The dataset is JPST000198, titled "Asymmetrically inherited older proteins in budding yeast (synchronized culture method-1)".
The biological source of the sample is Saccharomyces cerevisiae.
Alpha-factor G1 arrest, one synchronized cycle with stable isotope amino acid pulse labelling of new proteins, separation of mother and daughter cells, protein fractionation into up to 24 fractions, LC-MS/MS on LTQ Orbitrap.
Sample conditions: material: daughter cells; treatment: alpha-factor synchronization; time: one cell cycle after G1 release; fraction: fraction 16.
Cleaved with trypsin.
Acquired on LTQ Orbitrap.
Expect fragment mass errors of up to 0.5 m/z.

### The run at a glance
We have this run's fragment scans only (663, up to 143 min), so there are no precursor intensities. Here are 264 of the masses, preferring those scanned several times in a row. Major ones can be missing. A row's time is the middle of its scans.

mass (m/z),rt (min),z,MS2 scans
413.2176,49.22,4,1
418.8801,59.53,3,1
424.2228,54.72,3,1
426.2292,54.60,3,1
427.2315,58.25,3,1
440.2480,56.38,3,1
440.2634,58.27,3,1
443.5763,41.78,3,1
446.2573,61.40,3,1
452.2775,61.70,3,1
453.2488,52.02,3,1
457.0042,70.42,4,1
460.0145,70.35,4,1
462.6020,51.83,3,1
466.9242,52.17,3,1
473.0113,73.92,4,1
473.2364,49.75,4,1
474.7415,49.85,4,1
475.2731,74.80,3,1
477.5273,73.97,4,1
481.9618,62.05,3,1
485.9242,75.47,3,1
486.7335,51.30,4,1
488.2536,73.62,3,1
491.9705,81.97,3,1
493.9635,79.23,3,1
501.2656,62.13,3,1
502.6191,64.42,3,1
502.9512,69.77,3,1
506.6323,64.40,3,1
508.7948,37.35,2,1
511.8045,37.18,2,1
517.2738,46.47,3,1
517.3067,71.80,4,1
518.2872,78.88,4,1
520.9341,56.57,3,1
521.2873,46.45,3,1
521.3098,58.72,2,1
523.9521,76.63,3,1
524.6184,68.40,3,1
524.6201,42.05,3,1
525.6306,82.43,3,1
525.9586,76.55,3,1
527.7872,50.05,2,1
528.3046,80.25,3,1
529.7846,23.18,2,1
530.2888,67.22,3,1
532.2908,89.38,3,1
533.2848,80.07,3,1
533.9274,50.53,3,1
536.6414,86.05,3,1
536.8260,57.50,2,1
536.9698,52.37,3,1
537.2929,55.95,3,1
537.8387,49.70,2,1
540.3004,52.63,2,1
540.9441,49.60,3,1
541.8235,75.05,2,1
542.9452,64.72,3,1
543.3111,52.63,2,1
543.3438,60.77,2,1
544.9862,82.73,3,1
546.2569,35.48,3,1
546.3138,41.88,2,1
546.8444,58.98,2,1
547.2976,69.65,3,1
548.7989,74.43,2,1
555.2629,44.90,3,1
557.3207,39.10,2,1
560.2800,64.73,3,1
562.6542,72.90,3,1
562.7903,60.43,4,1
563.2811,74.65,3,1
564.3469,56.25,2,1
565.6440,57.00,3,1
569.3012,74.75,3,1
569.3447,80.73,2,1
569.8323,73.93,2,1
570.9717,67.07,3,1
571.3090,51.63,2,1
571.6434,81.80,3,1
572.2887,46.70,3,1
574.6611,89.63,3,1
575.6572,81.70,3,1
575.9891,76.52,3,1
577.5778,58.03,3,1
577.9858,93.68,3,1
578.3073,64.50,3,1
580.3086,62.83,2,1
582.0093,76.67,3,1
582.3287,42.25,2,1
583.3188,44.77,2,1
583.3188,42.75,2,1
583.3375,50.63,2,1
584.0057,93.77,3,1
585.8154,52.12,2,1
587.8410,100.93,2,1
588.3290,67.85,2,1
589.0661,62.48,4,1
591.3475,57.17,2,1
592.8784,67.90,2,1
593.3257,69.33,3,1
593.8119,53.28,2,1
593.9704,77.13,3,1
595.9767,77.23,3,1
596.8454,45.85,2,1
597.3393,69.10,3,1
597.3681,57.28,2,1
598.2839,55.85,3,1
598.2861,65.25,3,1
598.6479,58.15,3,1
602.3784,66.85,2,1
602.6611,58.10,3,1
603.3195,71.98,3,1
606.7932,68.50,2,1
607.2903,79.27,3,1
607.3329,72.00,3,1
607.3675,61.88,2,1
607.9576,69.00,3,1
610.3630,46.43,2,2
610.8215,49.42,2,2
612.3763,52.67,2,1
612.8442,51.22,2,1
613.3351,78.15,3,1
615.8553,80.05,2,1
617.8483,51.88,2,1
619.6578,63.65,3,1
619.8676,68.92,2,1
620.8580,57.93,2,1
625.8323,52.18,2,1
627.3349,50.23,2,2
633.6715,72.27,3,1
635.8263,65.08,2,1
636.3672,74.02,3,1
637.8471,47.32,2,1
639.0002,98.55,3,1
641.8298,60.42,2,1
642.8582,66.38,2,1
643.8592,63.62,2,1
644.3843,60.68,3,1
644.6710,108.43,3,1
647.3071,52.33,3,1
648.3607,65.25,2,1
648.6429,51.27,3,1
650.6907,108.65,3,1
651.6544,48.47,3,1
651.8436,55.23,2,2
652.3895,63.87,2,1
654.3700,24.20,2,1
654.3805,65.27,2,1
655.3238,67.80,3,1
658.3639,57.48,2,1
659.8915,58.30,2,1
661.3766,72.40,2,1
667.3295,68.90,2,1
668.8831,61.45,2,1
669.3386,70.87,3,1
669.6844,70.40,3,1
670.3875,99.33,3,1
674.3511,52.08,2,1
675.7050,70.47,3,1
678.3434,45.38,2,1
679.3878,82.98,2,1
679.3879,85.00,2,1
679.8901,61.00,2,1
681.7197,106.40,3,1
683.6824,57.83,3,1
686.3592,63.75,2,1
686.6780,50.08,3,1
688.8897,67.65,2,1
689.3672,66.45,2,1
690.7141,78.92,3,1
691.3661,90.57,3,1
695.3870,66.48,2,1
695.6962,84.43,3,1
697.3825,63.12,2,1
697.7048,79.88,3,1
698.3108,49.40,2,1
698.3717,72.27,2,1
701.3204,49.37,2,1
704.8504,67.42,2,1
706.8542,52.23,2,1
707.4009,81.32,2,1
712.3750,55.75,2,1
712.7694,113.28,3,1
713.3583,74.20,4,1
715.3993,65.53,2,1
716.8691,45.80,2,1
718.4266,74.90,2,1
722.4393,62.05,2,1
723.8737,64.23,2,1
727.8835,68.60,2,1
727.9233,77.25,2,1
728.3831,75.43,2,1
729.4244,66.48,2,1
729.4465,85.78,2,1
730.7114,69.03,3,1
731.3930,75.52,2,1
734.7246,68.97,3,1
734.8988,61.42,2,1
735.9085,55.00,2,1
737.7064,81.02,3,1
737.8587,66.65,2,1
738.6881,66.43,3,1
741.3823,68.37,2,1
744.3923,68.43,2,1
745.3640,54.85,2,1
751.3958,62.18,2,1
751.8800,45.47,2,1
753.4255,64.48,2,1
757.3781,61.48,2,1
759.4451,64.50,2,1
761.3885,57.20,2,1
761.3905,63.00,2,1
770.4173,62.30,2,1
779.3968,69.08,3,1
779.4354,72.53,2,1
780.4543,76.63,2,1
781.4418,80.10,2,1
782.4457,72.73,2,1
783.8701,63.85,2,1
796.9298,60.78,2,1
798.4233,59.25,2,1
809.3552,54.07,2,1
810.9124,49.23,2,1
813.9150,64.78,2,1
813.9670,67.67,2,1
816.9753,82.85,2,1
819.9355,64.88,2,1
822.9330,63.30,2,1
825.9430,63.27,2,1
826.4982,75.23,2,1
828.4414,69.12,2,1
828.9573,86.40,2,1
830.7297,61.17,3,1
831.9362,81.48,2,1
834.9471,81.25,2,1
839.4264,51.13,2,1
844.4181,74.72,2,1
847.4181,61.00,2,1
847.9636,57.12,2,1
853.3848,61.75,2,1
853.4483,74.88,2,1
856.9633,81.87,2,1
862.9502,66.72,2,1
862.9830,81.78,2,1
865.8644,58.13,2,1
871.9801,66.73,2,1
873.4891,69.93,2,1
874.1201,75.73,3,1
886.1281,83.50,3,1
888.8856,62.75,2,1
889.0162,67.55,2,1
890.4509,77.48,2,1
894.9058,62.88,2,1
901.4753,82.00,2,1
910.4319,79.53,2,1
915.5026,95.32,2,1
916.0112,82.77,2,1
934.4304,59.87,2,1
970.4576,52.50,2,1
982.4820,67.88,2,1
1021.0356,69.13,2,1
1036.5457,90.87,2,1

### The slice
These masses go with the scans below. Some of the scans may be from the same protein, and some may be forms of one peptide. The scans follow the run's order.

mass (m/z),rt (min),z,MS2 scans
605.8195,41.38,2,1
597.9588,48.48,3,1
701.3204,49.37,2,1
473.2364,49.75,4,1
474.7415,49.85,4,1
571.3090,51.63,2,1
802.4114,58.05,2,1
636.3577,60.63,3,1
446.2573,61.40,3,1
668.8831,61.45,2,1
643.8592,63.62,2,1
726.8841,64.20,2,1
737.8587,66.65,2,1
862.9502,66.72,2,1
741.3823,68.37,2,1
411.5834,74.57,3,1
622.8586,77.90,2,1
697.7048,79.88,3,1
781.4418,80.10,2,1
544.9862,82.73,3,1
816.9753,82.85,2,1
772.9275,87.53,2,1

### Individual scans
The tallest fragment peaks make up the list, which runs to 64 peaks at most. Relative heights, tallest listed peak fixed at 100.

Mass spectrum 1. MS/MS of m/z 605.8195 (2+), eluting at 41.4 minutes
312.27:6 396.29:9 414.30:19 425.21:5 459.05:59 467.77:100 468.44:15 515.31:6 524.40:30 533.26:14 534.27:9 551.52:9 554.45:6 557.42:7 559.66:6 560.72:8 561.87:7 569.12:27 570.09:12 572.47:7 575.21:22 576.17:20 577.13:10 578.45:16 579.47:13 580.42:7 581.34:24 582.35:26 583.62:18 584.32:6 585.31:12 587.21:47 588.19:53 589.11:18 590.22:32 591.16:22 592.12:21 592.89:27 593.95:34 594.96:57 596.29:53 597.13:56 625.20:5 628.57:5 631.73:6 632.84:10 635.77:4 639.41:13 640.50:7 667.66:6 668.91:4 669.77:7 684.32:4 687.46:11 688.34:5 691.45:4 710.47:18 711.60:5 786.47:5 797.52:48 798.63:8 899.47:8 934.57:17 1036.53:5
Peak annotations: 312.27 (y2 +HR), 425.21 (y3 +L), 524.40 (y4 +V), 639.41 (y5 +D), 710.47 (y6 +A), 797.52 (y7 +S), 934.57 (y8 +H), 467.77 (y8^2), 414.30 (b3 +YIH), 572.47 (b5 +SA), 687.46 (b6 +D), 786.47 (b7 +V), 899.47 (b8 +L), 1036.53 (b9 +H), 396.29 (b3-H2O), 554.45 (b5-H2O), 597.13 (prec-H2O^2), 640.50 (y5+i), 688.34 (b6+i), 711.60 (y6+i), 798.63 (y7+i)
Candidates, best first:
- YIHSADVLHR, probability 0.80
- YIHSADVIHR, probability 0.15

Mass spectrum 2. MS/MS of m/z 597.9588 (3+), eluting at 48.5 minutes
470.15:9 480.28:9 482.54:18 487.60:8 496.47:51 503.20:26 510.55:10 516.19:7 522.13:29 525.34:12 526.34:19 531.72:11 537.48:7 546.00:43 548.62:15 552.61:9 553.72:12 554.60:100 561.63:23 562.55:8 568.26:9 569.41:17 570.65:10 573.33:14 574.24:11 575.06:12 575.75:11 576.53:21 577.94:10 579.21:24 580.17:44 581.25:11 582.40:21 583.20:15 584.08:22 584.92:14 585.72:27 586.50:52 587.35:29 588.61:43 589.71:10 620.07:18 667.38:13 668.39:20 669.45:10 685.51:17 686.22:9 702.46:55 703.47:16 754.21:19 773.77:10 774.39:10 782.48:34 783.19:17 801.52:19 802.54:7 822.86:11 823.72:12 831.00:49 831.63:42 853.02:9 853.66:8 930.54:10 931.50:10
Peak annotations: 702.46 (y6), 801.52 (y7 +V), 620.07 (y11^2), 754.21 (y13^2 +HM), 782.48 (y14^2 +G), 831.00 (y15^2 +P), 554.60 (y15^3), 496.47 (b9^2), 546.00 (b10^2 +V), 685.51 (y12^2 or y6-NH3), 703.47 (y6+i), 802.54 (y7+i)
Candidates, best first:
- MPGHMGNEHVTIQNVK, probability 0.99

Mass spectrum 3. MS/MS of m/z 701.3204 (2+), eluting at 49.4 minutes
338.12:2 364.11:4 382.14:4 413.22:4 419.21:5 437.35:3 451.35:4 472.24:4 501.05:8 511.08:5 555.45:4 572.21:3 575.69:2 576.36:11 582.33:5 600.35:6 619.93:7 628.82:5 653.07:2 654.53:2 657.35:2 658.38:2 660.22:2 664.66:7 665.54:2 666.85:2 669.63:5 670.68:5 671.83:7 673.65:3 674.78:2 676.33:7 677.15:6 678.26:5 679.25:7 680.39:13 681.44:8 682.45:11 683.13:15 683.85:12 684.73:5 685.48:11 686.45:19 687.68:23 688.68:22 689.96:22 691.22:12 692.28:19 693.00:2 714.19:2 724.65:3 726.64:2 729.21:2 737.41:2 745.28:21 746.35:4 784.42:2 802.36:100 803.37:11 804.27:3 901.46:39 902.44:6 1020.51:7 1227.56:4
Peak annotations: 419.21 (y3 +THR[Label:13C(6)]), 1020.51 (y9), 382.14 (b3 +YSM), 676.33 (y5-H2O), 364.11 (b3-H2O), 680.39 (a7), 576.36 (b5-H2O or y10^2), 692.28 (prec-H2O^2)
Candidates, best first:
- YSMLVGGC[Carbamidomethyl]DTHR[Label:13C(6)], probability 0.30

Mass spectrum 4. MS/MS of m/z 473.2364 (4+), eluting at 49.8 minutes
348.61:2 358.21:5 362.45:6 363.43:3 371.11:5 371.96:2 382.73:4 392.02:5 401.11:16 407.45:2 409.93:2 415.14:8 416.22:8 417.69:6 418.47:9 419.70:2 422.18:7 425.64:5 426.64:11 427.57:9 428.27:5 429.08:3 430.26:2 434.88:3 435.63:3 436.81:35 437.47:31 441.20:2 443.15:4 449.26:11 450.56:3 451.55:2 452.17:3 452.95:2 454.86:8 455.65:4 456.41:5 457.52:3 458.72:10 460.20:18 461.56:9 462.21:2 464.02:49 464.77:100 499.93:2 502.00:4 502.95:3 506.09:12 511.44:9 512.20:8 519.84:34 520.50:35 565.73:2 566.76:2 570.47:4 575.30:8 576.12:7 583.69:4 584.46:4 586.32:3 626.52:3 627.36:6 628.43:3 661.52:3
Peak annotations: 519.84 (y10^2), 358.21 (b3 +YGH), 426.64 (b8^2)
Candidates, best first:
- YGHPDGPQSTSHGIALPR, probability 0.98

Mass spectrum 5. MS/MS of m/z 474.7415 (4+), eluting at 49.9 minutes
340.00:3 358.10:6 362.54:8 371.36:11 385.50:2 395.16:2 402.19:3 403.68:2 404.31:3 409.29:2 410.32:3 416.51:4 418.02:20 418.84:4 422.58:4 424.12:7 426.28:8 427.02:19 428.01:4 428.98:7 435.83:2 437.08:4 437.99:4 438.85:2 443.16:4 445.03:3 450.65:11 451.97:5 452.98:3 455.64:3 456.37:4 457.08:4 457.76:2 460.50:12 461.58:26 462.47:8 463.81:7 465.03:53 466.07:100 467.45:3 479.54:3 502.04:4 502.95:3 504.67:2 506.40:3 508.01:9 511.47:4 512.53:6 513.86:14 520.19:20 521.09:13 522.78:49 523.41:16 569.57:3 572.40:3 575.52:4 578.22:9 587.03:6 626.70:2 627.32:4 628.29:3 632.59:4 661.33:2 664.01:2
Peak annotations: 522.78 (y10^2), 358.10 (b3 +YGH), 627.32 (b6 +PDG), 513.86 (y15^3 or y10-H2O^2)
Candidates, best first:
- YGHPDGPQSTSHGIALPR[Label:13C(6)], probability 0.99

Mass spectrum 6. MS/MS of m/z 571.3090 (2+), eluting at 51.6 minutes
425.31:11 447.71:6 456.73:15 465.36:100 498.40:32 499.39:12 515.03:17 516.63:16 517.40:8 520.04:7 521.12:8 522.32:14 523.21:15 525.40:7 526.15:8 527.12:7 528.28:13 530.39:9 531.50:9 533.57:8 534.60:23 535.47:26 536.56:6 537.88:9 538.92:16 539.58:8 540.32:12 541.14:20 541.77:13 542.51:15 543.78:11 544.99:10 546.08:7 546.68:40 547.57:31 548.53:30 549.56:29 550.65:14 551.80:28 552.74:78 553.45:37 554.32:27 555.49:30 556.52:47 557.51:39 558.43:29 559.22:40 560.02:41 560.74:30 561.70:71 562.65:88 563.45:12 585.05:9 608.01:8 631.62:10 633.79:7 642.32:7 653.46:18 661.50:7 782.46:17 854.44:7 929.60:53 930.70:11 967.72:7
Peak annotations: 425.31 (y3 +HLR), 539.58 (y4 +N), 653.46 (y5 +N), 782.46 (y6 +E), 929.60 (y7 +F), 465.36 (y7^2), 515.03 (y8^2 +V), 854.44 (b7), 967.72 (b8 +L), 522.32 (y4-NH3), 562.65 (prec-H2O^2), 930.70 (y7+i)
Candidates, best first:
- LVFENNHLR, probability 0.99

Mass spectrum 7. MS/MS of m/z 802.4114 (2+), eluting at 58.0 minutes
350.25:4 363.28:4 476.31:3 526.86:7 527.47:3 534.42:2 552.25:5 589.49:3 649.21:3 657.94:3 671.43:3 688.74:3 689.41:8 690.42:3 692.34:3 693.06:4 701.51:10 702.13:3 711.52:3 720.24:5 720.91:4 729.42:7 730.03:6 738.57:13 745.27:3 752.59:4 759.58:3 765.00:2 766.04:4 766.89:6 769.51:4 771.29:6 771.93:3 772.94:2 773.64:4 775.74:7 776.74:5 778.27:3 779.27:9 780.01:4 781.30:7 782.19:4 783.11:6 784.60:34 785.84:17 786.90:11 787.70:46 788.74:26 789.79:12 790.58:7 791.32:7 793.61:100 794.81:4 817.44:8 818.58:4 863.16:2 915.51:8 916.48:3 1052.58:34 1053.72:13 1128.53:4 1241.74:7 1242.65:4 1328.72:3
Peak annotations: 363.28 (y3 +SEK), 476.31 (y4 +L), 589.49 (y5 +L), 787.70 (y7 +PT), 915.51 (y8 +K), 1052.58 (y9 +H), 701.51 (y12^2 +SFD), 552.25 (b5), 689.41 (b6 +H), 817.44 (b7 +K), 1128.53 (b10 +PTL), 1241.74 (b11 +L), 1328.72 (b12 +S), 769.51 (y7-H2O), 534.42 (b5-H2O), 671.43 (b6-H2O), 793.61 (prec-H2O^2), 788.74 (y7+i), 818.58 (b7+i), 916.48 (y8+i), 1053.72 (y9+i), 1242.65 (b11+i)
Candidates, best first:
- AMSFDHKPTLLSEK, probability 0.99

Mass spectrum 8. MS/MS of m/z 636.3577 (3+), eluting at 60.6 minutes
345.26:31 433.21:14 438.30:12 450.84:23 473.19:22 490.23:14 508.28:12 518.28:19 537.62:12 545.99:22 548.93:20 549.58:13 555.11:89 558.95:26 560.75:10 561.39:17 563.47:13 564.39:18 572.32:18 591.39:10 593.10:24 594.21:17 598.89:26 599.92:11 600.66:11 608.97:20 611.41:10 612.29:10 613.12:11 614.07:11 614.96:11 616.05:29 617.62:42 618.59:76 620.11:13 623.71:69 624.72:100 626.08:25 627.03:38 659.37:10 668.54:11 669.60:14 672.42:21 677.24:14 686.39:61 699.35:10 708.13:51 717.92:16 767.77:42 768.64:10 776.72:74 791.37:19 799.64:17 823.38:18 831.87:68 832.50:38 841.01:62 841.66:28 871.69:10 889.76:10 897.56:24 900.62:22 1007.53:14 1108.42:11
Peak annotations: 345.26 (y3 +PTK), 473.19 (y4 +K), 572.32 (y5 +V), 686.39 (y6 +N), 799.64 (y7 +L), 900.62 (y8 +T), 450.84 (y8^2), 558.95 (y10^2 +SE), 616.05 (y11^2 +N), 672.42 (y12^2 +L), 708.13 (y13^2 +A), 776.72 (y14^2 +H), 841.01 (y15^2 +E), 897.56 (y16^2 +L), 564.39 (b5), 677.24 (b6 +L), 791.37 (b7 +N), 1007.53 (b9 +SE), 1108.42 (b10 +T), 555.11 (b10^2), 611.41 (b11^2 +L), 668.54 (b12^2 +N), 717.92 (b13^2 +V), 659.37 (b6-H2O or b12-H2O^2)
Candidates, best first:
- LLEHALNSETLNVKPTK, probability 0.99

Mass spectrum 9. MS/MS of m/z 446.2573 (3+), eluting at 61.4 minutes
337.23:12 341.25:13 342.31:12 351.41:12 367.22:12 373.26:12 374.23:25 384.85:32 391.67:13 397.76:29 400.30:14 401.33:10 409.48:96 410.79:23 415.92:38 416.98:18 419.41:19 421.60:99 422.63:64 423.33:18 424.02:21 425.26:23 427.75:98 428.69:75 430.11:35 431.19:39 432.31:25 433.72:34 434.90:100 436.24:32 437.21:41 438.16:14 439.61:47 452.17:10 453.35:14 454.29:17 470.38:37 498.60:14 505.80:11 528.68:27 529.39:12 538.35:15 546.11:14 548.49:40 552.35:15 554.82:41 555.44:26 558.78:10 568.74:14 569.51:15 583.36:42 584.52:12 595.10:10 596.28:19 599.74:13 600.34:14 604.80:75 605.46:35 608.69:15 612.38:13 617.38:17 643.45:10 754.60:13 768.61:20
Peak annotations: 341.25 (y3 +HGK), 583.36 (y5 +LE), 768.61 (y7 +GQ), 384.85 (y7^2), 548.49 (y10^2 +DLV), 604.80 (y11^2 +L), 569.51 (b5), 754.60 (b7 +GQ), 453.35 (b4-NH3 or y4-NH3), 470.38 (y4 or b4), 584.52 (y5+i)
Candidates, best first:
- KLDLVGQLEHGK, probability 0.98

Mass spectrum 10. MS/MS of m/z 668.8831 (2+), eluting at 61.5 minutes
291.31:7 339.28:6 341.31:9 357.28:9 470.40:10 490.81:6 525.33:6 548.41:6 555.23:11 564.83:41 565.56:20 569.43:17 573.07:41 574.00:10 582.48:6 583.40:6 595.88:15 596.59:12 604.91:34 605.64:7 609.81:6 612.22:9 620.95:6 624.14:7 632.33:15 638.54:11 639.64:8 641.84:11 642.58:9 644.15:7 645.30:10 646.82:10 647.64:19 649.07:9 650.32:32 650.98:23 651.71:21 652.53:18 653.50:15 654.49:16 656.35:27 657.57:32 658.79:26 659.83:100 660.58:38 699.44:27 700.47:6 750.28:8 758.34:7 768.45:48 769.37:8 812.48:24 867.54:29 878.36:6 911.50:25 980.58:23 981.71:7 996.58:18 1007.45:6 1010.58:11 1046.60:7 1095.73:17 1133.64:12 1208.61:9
The same neutral mass as scan 9, at another charge and at about the same time. Shared peaks include scan 9's b5, y3, y5, y7, y10^2 and y11^2.
Peak annotations: 341.31 (y3 +HGK), 583.40 (y5 +LE), 768.45 (y7 +GQ), 980.58 (y9 +LV), 490.81 (y9^2), 1095.73 (y10 +D), 548.41 (y10^2), 1208.61 (y11 +L), 604.91 (y11^2), 357.28 (b3 +KLD), 569.43 (b5 +LV), 996.58 (b9), 1133.64 (b10 +H), 339.28 (b3-H2O), 470.40 (b4 or y4), 595.88 (b11^2 or y11-H2O^2), 867.54 (y8 or b8), 659.83 (prec-H2O^2), 769.37 (y7+i), 981.71 (y9+i)
Candidates, best first:
- KLDLVGQLEHGK, probability 0.99

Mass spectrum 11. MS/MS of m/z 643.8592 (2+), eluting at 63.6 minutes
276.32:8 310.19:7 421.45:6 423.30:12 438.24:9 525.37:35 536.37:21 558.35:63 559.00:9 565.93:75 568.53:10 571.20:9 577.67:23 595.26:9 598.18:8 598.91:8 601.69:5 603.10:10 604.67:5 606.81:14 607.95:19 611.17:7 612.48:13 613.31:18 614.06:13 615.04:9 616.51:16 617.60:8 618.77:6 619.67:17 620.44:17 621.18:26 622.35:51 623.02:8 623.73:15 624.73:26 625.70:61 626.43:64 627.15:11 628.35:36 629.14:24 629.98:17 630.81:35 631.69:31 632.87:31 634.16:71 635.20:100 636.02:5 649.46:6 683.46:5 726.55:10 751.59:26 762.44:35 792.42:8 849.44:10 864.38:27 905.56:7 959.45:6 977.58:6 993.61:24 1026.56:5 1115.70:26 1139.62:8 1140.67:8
Peak annotations: 310.19 (y2 +YK), 438.24 (y3 +Q), 525.37 (y4 +S), 751.59 (y6 +LL), 864.38 (y7 +L), 993.61 (y8 +E), 565.93 (y9^2 +H), 423.30 (b4), 536.37 (b5 +L), 649.46 (b6 +L), 762.44 (b7 +L), 849.44 (b8 +S), 977.58 (b9 +Q), 1140.67 (b10 +Y), 421.45 (y3-NH3), 276.32 (b3-H2O), 959.45 (b9-H2O), 635.20 (prec-H2O^2)
Candidates, best first:
- GVHELLLSQYK, probability 0.99

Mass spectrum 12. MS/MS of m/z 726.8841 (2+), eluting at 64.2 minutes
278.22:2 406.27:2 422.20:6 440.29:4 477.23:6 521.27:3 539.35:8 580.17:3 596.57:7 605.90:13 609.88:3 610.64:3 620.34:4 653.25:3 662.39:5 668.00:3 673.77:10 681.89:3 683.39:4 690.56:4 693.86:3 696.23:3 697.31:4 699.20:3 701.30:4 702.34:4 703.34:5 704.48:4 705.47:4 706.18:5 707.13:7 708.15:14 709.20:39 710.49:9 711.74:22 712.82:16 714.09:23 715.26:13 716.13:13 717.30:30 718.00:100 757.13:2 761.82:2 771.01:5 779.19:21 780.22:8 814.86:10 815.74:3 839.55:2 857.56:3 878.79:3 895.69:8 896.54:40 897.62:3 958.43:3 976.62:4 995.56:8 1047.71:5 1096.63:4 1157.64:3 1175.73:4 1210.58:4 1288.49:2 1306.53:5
Peak annotations: 596.57 (y5), 896.54 (y7 +YH), 995.56 (y8 +V), 1096.63 (y9 +T), 1210.58 (y10 +N), 605.90 (y10^2), 662.39 (y11^2 +I), 857.56 (b7), 440.29 (b4-H2O), 539.35 (b5-H2O), 702.34 (b6-H2O), 703.34 (b6-NH3), 839.55 (b7-H2O), 718.00 (prec-H2O^2), 897.62 (y7+i)
Candidates, best first:
- EINTVYHLAQMK[Label:13C(6)], probability 0.99

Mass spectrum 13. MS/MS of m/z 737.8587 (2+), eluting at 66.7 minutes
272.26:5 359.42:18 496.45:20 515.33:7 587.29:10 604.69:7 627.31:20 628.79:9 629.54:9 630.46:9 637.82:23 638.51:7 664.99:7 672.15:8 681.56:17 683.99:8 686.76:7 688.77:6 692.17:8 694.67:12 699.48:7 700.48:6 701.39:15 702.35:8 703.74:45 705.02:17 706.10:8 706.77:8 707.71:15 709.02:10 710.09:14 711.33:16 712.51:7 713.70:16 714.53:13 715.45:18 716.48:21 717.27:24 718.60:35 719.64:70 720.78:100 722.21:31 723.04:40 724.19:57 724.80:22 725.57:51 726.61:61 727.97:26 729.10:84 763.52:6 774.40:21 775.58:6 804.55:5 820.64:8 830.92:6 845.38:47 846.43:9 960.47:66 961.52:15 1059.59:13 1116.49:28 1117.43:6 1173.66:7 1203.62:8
Peak annotations: 272.26 (y2 +PR), 627.31 (y5 +MHS), 774.40 (y6 +F), 845.38 (y7 +A), 960.47 (y8 +D), 1059.59 (y9 +V), 1173.66 (y10 +N), 587.29 (y10^2), 637.82 (y11^2 +T), 681.56 (y12^2 +S), 515.33 (b5), 701.39 (b7 +DA), 1116.49 (b10 +FMH), 1203.62 (b11 +S), 729.10 (prec-H2O^2), 702.35 (b7+i), 775.58 (y6+i), 846.43 (y7+i), 1117.43 (b10+i)
Candidates, best first:
- LSTNVDAFMHSPR, probability 0.99

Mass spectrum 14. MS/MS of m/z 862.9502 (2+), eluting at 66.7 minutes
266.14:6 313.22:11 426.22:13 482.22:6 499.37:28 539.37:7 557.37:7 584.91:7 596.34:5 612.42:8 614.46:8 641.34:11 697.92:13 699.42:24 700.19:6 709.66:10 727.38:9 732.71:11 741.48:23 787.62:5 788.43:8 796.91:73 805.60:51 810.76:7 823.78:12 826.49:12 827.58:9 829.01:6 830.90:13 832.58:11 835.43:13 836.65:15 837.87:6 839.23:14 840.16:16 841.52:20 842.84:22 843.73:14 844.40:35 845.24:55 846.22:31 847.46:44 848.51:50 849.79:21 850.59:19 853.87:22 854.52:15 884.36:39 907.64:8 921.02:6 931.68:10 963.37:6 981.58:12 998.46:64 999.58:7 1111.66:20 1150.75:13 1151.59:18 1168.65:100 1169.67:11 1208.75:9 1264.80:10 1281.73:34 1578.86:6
Peak annotations: 499.37 (y4), 612.42 (y5 +I), 699.42 (y6 +S), 884.36 (y8 +GQ), 998.46 (y9 +N), 1111.66 (y10 +L), 1168.65 (y11 +G), 584.91 (y11^2), 1281.73 (y12 +L), 641.34 (y12^2), 697.92 (y13^2 +L), 741.48 (y14^2 +S), 805.60 (y15^2 +Q), 557.37 (b5), 614.46 (b6 +G), 727.38 (b7 +L), 841.52 (b8 +N), 1578.86 (b15), 266.14 (y2-H2O), 482.22 (y4-NH3), 981.58 (y9-NH3), 1151.59 (y11-NH3), 1264.80 (y12-NH3), 313.22 (b3-H2O), 426.22 (b4-H2O), 539.37 (b5-H2O), 596.34 (b6-H2O), 1208.75 (b12-H2O), 853.87 (prec-H2O^2), 999.58 (y9+i), 1169.67 (y11+i)
Candidates, best first:
- DQSLLGLNGQSISQHK, probability 0.99

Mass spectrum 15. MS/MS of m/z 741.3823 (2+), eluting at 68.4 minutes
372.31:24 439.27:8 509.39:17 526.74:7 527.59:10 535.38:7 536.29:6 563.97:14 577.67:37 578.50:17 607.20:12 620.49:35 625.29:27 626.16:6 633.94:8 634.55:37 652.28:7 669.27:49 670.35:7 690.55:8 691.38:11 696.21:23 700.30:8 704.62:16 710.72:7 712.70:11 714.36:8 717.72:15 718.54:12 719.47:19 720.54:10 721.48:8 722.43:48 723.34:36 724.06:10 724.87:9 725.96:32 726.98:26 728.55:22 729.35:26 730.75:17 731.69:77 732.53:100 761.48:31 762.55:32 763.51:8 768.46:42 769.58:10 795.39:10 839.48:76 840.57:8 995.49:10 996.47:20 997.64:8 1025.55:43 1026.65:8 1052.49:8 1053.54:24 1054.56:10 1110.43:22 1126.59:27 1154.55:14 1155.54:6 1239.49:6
Peak annotations: 372.31 (y4), 509.39 (y5 +H), 669.27 (y6 +C[Carbamidomethyl]), 768.46 (y7 +V), 839.48 (y8 +A), 1025.55 (y9 +W), 1126.59 (y10 +T), 563.97 (y10^2), 620.49 (y11^2 +L), 714.36 (b6), 652.28 (y6-NH3), 439.27 (b4-H2O), 625.29 (b5-H2O), 795.39 (b7-H2O), 732.53 (prec-H2O^2), 626.16 (b5-H2O+i), 670.35 (y6+i), 769.58 (y7+i), 840.57 (y8+i), 1026.65 (y9+i)
Candidates, best first:
- EILTWAVC[Carbamidomethyl]HPGAK, probability 0.99

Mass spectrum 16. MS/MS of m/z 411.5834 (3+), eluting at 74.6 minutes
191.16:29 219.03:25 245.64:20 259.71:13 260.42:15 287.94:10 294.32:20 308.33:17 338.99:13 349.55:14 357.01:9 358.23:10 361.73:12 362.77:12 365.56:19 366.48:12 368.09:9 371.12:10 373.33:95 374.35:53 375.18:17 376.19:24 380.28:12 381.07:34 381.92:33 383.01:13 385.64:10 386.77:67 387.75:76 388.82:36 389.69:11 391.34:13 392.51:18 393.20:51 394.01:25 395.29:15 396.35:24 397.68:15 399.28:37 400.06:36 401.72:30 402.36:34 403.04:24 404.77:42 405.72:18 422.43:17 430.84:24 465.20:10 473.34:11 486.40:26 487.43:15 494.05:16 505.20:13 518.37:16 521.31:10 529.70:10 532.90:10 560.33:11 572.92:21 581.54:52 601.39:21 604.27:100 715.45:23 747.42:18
Peak annotations: 373.33 (y3 +LLK), 486.40 (y4 +L), 601.39 (y5 +D), 715.45 (y6 +N), 358.23 (y6^2), 532.90 (y9^2 +HVL), 581.54 (y10^2 +P), 518.37 (b5), 259.71 (b5^2), 747.42 (b7 +ND), 430.84 (b8^2 +L)
Candidates, best first:
- APHVLNDLLLK, probability 0.99

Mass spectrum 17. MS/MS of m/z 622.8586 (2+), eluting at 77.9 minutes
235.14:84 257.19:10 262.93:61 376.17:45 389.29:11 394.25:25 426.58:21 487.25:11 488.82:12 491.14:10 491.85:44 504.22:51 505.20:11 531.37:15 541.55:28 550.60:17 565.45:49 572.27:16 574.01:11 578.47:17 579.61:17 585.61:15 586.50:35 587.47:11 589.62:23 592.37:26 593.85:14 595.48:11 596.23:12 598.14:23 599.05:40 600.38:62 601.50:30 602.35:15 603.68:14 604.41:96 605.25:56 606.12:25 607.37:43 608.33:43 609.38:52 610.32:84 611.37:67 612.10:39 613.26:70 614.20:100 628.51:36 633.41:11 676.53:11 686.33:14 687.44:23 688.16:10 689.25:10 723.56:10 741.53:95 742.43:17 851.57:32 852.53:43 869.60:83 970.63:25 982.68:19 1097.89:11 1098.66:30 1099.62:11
Peak annotations: 394.25 (y3 +LQK[Label:13C(6)]), 531.37 (y4 +H), 628.51 (y5 +P), 741.53 (y6 +I), 869.60 (y7 +Q), 982.68 (y8 +I), 491.85 (y8^2), 565.45 (y9^2 +F), 262.93 (b2 +DF), 376.17 (b3 +I), 504.22 (b4 +Q), 851.57 (b7 +IPH), 487.25 (b4-NH3), 235.14 (a2), 614.20 (prec-H2O^2), 505.20 (b4+i), 742.43 (y6+i)
Candidates, best first:
- DFIQIPHLQK[Label:13C(6)], probability 0.99

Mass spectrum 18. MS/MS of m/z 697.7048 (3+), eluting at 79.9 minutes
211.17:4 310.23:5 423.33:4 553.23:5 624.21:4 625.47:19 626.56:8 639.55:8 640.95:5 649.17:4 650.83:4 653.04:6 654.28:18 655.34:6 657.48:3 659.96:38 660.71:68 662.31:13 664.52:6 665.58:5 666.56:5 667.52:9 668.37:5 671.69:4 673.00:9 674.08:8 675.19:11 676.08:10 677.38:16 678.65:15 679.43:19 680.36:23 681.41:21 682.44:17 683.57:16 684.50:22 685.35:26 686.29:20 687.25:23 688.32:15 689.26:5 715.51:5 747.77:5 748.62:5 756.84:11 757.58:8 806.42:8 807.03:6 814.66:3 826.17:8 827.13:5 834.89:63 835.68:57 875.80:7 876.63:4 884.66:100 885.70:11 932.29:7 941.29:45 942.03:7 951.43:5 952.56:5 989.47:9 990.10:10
Peak annotations: 715.51 (y6), 814.66 (y7 +V), 951.43 (y8 +H), 756.84 (y13^2), 806.42 (y14^2 +V), 834.89 (y15^2 +G), 884.66 (y16^2 +V), 941.29 (y17^2 +I), 989.47 (y18^2 +P), 659.96 (y18^3), 211.17 (b2 +IP), 423.33 (b4 +IV), 639.55 (b12^2)
Candidates, best first:
- IPIVGVETNGC[Carbamidomethyl]HVFNTSLK[Label:13C(6)], probability 0.99

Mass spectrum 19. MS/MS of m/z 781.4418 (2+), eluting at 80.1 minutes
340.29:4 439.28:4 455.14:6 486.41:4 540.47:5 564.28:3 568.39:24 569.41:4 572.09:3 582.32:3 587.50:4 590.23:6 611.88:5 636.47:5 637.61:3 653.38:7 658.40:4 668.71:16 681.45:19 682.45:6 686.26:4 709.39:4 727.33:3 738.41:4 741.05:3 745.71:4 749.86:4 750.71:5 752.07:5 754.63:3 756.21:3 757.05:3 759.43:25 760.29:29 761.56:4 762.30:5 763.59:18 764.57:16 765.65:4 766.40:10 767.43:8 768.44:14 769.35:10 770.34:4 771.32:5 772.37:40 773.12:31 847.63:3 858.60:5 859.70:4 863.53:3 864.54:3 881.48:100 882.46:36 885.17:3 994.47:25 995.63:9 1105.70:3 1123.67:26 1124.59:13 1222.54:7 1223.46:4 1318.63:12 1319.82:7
Peak annotations: 653.38 (y6), 881.48 (y8 +PM), 994.47 (y9 +I), 1123.67 (y10 +E), 1222.54 (y11 +V), 611.88 (y11^2), 668.71 (y12^2 +L), 340.29 (b3 +LIL), 439.28 (b4 +V), 568.39 (b5 +E), 681.45 (b6 +I), 1318.63 (b12), 766.40 (y7-H2O), 772.37 (prec-H2O^2), 569.41 (b5+i), 682.45 (b6+i), 882.46 (y8+i), 995.63 (y9+i), 1223.46 (y11+i), 1319.82 (b12+i)
Candidates, best first:
- LILVEIPMNTGHPK, probability 0.99

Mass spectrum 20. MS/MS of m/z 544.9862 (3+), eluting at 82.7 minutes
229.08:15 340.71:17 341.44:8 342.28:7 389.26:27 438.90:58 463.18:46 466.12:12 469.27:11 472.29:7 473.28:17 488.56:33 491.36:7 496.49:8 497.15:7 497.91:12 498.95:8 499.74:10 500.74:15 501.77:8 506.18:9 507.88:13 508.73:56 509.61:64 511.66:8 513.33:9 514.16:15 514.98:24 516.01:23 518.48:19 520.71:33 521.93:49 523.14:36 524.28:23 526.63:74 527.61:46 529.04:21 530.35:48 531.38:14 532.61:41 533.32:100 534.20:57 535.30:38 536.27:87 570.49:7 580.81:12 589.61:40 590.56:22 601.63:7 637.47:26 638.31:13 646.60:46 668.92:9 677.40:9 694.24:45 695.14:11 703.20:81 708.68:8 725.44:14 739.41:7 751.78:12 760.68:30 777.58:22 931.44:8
Peak annotations: 340.71 (y6^2), 777.58 (y7 +P), 389.26 (y7^2), 438.90 (y8^2 +V), 488.56 (y9^2 +V), 589.61 (y11^2 +TT), 646.60 (y12^2 +N), 703.20 (y13^2 +L), 760.68 (y14^2 +D), 229.08 (b2 +ID), 739.41 (b7-H2O)
Candidates, best first:
- IDLNTTVVPHIVVGR, probability 0.98

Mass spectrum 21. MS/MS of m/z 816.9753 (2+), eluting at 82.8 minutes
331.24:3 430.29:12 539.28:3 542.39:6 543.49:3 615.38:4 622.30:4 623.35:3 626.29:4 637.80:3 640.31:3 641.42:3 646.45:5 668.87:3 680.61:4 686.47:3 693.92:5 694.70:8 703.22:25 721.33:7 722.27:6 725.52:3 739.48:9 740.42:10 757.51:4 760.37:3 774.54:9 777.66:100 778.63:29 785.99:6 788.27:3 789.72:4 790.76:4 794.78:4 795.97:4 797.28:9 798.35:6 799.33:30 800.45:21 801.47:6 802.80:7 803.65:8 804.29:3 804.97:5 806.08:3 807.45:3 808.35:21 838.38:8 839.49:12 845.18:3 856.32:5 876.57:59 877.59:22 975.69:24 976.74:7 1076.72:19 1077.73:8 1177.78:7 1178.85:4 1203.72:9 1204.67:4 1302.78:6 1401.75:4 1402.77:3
Same neutral mass as scan 20, at another charge and at about the same time. The peaks in common include that scan's y7, y12^2 and y13^2.
Peak annotations: 331.24 (y3 +VGR), 430.29 (y4 +V), 680.61 (y6 +HI), 777.66 (y7 +P), 876.57 (y8 +V), 975.69 (y9 +V), 1076.72 (y10 +T), 1177.78 (y11 +T), 646.45 (y12^2 +N), 703.22 (y13^2 +L), 757.51 (b7), 1203.72 (b11), 1302.78 (b12 +V), 1401.75 (b13 +V), 539.28 (b5-H2O), 640.31 (b6-H2O), 739.48 (b7-H2O), 740.42 (b7-NH3), 839.49 (b8-NH3), 808.35 (prec-H2O^2), 778.63 (y7+i), 877.59 (y8+i), 976.74 (y9+i), 1077.73 (y10+i), 1178.85 (y11+i), 1204.67 (b11+i), 1402.77 (b13+i)
Candidates, best first:
- IDLNTTVVPHIVVGR, probability 0.99

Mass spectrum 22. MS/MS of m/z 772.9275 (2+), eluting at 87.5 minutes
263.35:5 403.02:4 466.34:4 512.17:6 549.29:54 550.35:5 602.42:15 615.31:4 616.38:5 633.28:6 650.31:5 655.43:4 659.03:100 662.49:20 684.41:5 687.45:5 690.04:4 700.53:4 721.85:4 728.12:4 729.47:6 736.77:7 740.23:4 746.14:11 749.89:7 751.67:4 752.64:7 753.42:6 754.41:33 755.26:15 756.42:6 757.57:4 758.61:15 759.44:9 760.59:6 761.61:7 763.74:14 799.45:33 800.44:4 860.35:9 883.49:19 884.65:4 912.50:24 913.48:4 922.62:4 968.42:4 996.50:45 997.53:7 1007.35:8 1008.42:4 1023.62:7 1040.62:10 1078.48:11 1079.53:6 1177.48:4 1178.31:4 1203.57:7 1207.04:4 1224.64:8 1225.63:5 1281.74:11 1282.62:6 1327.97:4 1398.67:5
Peak annotations: 549.29 (y5), 662.49 (y6 +I), 799.45 (y7 +H), 912.50 (y8 +I), 1040.62 (y9 +Q), 1203.57 (y10 +Y), 602.42 (y10^2), 659.03 (y11^2 +I), 633.28 (b5), 883.49 (b7 +IH), 996.50 (b8 +I), 1398.67 (b12), 1023.62 (y9-NH3), 615.31 (b5-H2O), 616.38 (b5-NH3), 729.47 (b6-NH3), 763.74 (prec-H2O^2), 550.35 (y5+i), 800.44 (y7+i), 884.65 (b7+i), 913.48 (y8+i), 997.53 (b8+i)
Candidates, best first:
- IDIYQIHIPYAAK, probability 0.99

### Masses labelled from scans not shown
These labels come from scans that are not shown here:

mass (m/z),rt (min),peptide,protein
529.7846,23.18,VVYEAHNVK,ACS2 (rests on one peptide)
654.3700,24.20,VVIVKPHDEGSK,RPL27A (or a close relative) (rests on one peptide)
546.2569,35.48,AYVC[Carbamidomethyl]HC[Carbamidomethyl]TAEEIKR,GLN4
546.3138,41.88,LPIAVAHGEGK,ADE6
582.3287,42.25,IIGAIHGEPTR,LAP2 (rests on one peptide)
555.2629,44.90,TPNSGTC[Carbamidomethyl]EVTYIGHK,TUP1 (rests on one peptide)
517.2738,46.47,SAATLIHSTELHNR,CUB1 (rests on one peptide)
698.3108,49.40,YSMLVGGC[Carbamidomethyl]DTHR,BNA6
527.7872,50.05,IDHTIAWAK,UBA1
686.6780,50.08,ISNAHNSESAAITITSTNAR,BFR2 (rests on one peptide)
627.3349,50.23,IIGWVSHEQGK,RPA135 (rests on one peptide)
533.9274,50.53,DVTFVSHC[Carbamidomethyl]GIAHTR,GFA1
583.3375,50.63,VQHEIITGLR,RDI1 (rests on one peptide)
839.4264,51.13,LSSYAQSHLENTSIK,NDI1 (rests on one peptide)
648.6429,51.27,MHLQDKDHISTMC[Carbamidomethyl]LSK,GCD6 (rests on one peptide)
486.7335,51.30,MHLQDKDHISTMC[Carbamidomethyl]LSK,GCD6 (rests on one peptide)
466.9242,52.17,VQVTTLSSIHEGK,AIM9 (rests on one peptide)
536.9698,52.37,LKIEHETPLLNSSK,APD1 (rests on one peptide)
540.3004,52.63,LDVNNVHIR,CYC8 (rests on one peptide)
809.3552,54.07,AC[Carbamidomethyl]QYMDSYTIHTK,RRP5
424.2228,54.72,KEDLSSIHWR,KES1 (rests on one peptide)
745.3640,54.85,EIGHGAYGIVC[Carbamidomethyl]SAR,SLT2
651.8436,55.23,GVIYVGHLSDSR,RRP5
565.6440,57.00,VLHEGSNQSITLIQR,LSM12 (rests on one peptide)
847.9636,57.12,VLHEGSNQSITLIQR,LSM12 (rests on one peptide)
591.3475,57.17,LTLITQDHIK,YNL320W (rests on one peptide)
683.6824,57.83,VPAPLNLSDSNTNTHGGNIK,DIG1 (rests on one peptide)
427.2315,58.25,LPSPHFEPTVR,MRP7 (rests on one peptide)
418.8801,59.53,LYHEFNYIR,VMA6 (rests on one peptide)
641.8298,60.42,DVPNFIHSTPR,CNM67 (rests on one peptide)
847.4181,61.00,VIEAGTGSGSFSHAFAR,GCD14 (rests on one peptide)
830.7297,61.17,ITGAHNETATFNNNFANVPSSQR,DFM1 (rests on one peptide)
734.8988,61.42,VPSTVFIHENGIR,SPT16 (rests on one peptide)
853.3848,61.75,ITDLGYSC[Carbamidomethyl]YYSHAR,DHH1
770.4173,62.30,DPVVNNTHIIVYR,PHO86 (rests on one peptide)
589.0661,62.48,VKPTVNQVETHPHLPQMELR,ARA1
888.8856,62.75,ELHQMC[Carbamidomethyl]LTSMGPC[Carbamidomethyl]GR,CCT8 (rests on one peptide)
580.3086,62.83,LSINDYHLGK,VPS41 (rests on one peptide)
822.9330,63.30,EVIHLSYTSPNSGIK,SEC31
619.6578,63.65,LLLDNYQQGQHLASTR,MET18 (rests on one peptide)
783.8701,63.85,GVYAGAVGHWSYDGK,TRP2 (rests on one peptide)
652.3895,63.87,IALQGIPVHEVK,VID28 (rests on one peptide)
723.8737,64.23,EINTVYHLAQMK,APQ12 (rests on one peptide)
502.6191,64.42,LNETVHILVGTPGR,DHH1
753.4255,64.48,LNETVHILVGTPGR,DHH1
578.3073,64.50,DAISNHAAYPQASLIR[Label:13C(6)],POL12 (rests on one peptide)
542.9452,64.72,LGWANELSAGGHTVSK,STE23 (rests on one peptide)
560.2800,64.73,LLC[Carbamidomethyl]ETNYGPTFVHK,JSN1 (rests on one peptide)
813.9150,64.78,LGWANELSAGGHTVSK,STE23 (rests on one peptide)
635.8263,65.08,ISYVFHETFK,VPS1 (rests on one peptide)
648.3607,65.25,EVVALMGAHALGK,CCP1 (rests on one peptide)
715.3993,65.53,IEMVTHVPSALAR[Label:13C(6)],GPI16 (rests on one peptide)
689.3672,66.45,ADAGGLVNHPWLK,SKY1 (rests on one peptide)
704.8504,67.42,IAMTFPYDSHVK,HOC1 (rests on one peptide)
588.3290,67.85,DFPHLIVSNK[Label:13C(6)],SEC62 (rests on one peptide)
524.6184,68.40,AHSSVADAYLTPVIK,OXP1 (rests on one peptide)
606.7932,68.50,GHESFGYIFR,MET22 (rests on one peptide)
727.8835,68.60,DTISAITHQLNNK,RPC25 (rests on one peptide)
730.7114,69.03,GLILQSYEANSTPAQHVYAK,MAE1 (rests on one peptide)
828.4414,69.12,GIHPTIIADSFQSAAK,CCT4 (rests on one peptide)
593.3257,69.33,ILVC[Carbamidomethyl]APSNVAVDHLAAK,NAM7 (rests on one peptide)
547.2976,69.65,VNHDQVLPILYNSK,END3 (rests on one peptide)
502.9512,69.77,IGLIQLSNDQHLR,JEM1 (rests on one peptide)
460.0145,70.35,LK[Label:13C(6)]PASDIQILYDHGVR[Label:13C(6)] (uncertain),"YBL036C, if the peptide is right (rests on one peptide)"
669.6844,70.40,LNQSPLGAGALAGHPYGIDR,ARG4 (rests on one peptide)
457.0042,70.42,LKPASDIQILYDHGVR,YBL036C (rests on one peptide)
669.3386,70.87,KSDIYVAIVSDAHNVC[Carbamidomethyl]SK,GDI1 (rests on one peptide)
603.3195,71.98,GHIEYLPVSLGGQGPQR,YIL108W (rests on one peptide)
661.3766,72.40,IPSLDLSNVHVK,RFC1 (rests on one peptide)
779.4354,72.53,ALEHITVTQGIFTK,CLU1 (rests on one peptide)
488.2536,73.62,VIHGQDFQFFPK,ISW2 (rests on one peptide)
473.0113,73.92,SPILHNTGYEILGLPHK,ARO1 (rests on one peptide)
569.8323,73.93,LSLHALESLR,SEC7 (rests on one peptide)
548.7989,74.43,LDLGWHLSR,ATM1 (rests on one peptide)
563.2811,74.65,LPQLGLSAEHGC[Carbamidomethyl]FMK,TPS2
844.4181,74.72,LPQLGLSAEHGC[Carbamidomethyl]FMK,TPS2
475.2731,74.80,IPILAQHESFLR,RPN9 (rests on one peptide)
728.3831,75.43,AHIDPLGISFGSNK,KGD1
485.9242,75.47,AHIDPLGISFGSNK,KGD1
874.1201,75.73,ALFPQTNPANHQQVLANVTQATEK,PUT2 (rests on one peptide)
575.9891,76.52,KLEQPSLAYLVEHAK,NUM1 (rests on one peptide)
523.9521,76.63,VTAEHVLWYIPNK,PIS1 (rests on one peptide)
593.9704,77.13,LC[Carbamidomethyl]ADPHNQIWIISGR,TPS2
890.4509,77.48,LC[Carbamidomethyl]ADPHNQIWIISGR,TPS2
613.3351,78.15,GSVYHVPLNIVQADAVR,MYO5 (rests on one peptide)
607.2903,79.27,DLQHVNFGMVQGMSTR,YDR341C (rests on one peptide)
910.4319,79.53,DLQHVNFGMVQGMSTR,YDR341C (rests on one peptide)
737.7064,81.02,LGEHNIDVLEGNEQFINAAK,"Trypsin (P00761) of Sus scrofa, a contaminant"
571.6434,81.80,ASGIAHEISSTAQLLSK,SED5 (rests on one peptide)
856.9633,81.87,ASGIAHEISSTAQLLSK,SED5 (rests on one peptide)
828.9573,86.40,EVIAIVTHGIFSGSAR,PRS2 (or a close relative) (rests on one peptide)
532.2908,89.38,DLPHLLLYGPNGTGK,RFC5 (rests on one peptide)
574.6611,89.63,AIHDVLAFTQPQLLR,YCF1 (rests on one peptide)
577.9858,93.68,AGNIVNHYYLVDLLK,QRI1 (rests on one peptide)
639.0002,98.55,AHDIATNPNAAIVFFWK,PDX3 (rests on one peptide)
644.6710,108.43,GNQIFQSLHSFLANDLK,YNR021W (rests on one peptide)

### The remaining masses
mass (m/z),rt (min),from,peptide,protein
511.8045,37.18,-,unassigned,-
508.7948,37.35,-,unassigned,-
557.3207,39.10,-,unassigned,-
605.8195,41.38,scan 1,YIHSADVLHR (I or L uncertain),SLT2 (or a close relative)
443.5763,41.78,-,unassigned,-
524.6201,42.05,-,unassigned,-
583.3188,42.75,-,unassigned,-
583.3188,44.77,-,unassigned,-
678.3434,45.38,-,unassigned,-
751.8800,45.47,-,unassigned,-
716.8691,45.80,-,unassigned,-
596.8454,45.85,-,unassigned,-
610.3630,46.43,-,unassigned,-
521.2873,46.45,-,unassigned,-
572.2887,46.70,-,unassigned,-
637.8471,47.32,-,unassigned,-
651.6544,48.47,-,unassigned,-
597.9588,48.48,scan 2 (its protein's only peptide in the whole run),MPGHMGNEHVTIQNVK,MRPL9 (rests on one peptide)
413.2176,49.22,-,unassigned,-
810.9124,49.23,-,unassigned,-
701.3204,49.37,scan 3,YSMLVGGC[Carbamidomethyl]DTHR[Label:13C(6)] (only a guess),"BNA6, if the peptide is right"
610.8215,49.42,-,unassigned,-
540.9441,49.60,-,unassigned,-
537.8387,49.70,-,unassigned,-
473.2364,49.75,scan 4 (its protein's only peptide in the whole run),YGHPDGPQSTSHGIALPR,SEC63 (rests on one peptide)
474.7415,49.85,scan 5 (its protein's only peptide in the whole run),YGHPDGPQSTSHGIALPR[Label:13C(6)],SEC63 (rests on one peptide)
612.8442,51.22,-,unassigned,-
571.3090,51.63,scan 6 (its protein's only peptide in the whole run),LVFENNHLR,RAI1 (rests on one peptide)
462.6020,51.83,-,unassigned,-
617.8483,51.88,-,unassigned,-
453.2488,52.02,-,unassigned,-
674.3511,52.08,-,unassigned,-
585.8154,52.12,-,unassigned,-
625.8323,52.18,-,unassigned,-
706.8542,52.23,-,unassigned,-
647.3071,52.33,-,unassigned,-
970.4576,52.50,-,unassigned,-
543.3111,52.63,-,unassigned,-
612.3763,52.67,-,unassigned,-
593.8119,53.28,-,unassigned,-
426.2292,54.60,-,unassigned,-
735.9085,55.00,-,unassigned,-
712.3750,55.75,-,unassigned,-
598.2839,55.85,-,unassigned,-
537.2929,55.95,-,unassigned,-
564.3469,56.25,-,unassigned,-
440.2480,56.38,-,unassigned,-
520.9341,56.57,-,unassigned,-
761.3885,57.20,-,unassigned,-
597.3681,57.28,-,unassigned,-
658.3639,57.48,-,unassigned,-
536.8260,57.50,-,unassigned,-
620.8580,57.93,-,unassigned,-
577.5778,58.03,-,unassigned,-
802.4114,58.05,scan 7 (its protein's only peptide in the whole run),AMSFDHKPTLLSEK,PTC3 (rests on one peptide)
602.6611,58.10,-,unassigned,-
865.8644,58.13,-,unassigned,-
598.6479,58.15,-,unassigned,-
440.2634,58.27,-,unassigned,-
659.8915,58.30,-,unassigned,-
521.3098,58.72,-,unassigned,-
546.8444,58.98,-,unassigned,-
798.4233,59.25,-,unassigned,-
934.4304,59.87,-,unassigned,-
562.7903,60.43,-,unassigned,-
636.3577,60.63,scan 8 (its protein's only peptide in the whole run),LLEHALNSETLNVKPTK,ARP8 (rests on one peptide)
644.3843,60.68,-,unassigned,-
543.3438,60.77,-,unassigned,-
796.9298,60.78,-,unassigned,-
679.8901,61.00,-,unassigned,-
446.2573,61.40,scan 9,KLDLVGQLEHGK,ETT1
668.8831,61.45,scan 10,KLDLVGQLEHGK,ETT1
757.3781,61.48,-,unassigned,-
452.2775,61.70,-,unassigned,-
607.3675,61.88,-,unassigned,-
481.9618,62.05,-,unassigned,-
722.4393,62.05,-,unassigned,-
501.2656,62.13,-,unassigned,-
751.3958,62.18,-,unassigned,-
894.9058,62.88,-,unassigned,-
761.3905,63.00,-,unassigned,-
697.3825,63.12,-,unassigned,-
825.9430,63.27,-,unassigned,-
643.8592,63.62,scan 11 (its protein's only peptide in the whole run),GVHELLLSQYK,RIA1 (rests on one peptide)
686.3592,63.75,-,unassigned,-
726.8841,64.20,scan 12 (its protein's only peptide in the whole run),EINTVYHLAQMK[Label:13C(6)],APQ12 (rests on one peptide)
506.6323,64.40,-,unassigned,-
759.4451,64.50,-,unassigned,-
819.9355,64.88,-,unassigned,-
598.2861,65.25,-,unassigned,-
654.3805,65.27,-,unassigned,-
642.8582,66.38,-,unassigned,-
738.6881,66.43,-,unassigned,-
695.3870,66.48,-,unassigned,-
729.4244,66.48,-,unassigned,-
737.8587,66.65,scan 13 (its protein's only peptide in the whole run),LSTNVDAFMHSPR,SEC10 (rests on one peptide)
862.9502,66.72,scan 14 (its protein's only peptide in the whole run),DQSLLGLNGQSISQHK,MNN9 (rests on one peptide)
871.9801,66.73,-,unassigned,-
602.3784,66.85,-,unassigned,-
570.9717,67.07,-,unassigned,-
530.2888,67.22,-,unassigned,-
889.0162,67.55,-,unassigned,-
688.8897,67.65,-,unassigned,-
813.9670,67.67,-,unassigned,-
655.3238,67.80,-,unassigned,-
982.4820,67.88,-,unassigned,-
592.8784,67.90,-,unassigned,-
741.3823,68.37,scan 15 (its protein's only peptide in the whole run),EILTWAVC[Carbamidomethyl]HPGAK,PGC1 (rests on one peptide)
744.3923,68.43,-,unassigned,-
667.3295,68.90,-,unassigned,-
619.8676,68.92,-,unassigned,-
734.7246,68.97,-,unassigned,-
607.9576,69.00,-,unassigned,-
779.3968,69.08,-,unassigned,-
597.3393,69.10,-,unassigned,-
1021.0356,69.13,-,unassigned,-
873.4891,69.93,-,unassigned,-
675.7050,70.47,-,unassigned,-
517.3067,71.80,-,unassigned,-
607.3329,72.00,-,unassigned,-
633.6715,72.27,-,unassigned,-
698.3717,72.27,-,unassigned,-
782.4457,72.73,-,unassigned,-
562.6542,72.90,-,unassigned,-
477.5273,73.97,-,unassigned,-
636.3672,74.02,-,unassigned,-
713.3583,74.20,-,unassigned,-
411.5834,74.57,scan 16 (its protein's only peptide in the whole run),APHVLNDLLLK,PGA1 (rests on one peptide)
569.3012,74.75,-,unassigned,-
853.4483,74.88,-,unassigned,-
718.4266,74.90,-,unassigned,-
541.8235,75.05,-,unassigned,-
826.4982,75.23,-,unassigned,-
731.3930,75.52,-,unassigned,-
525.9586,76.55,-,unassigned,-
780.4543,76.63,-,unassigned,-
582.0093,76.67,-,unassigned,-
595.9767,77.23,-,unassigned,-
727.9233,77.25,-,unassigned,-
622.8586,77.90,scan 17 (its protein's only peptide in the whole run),DFIQIPHLQK[Label:13C(6)],NOP2 (rests on one peptide)
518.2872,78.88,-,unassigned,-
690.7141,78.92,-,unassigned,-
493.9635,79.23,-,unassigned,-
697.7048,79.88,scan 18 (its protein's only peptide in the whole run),IPIVGVETNGC[Carbamidomethyl]HVFNTSLK[Label:13C(6)],CHA1 (rests on one peptide)
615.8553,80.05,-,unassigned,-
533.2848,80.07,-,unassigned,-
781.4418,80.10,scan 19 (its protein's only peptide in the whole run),LILVEIPMNTGHPK,YGR117C (rests on one peptide)
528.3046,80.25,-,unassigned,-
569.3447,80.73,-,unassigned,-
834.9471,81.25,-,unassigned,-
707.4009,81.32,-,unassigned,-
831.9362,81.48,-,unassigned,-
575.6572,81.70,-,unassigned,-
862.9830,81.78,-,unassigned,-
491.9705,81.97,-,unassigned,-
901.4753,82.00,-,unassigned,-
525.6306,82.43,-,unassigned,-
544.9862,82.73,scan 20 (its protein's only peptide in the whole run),IDLNTTVVPHIVVGR,PCM1 (rests on one peptide)
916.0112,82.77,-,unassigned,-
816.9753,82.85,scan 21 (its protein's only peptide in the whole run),IDLNTTVVPHIVVGR,PCM1 (rests on one peptide)
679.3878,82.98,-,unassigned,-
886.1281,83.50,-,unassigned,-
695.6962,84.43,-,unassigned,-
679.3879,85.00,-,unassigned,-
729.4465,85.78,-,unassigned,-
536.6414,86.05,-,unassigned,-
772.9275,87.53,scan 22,IDIYQIHIPYAAK,RPB2
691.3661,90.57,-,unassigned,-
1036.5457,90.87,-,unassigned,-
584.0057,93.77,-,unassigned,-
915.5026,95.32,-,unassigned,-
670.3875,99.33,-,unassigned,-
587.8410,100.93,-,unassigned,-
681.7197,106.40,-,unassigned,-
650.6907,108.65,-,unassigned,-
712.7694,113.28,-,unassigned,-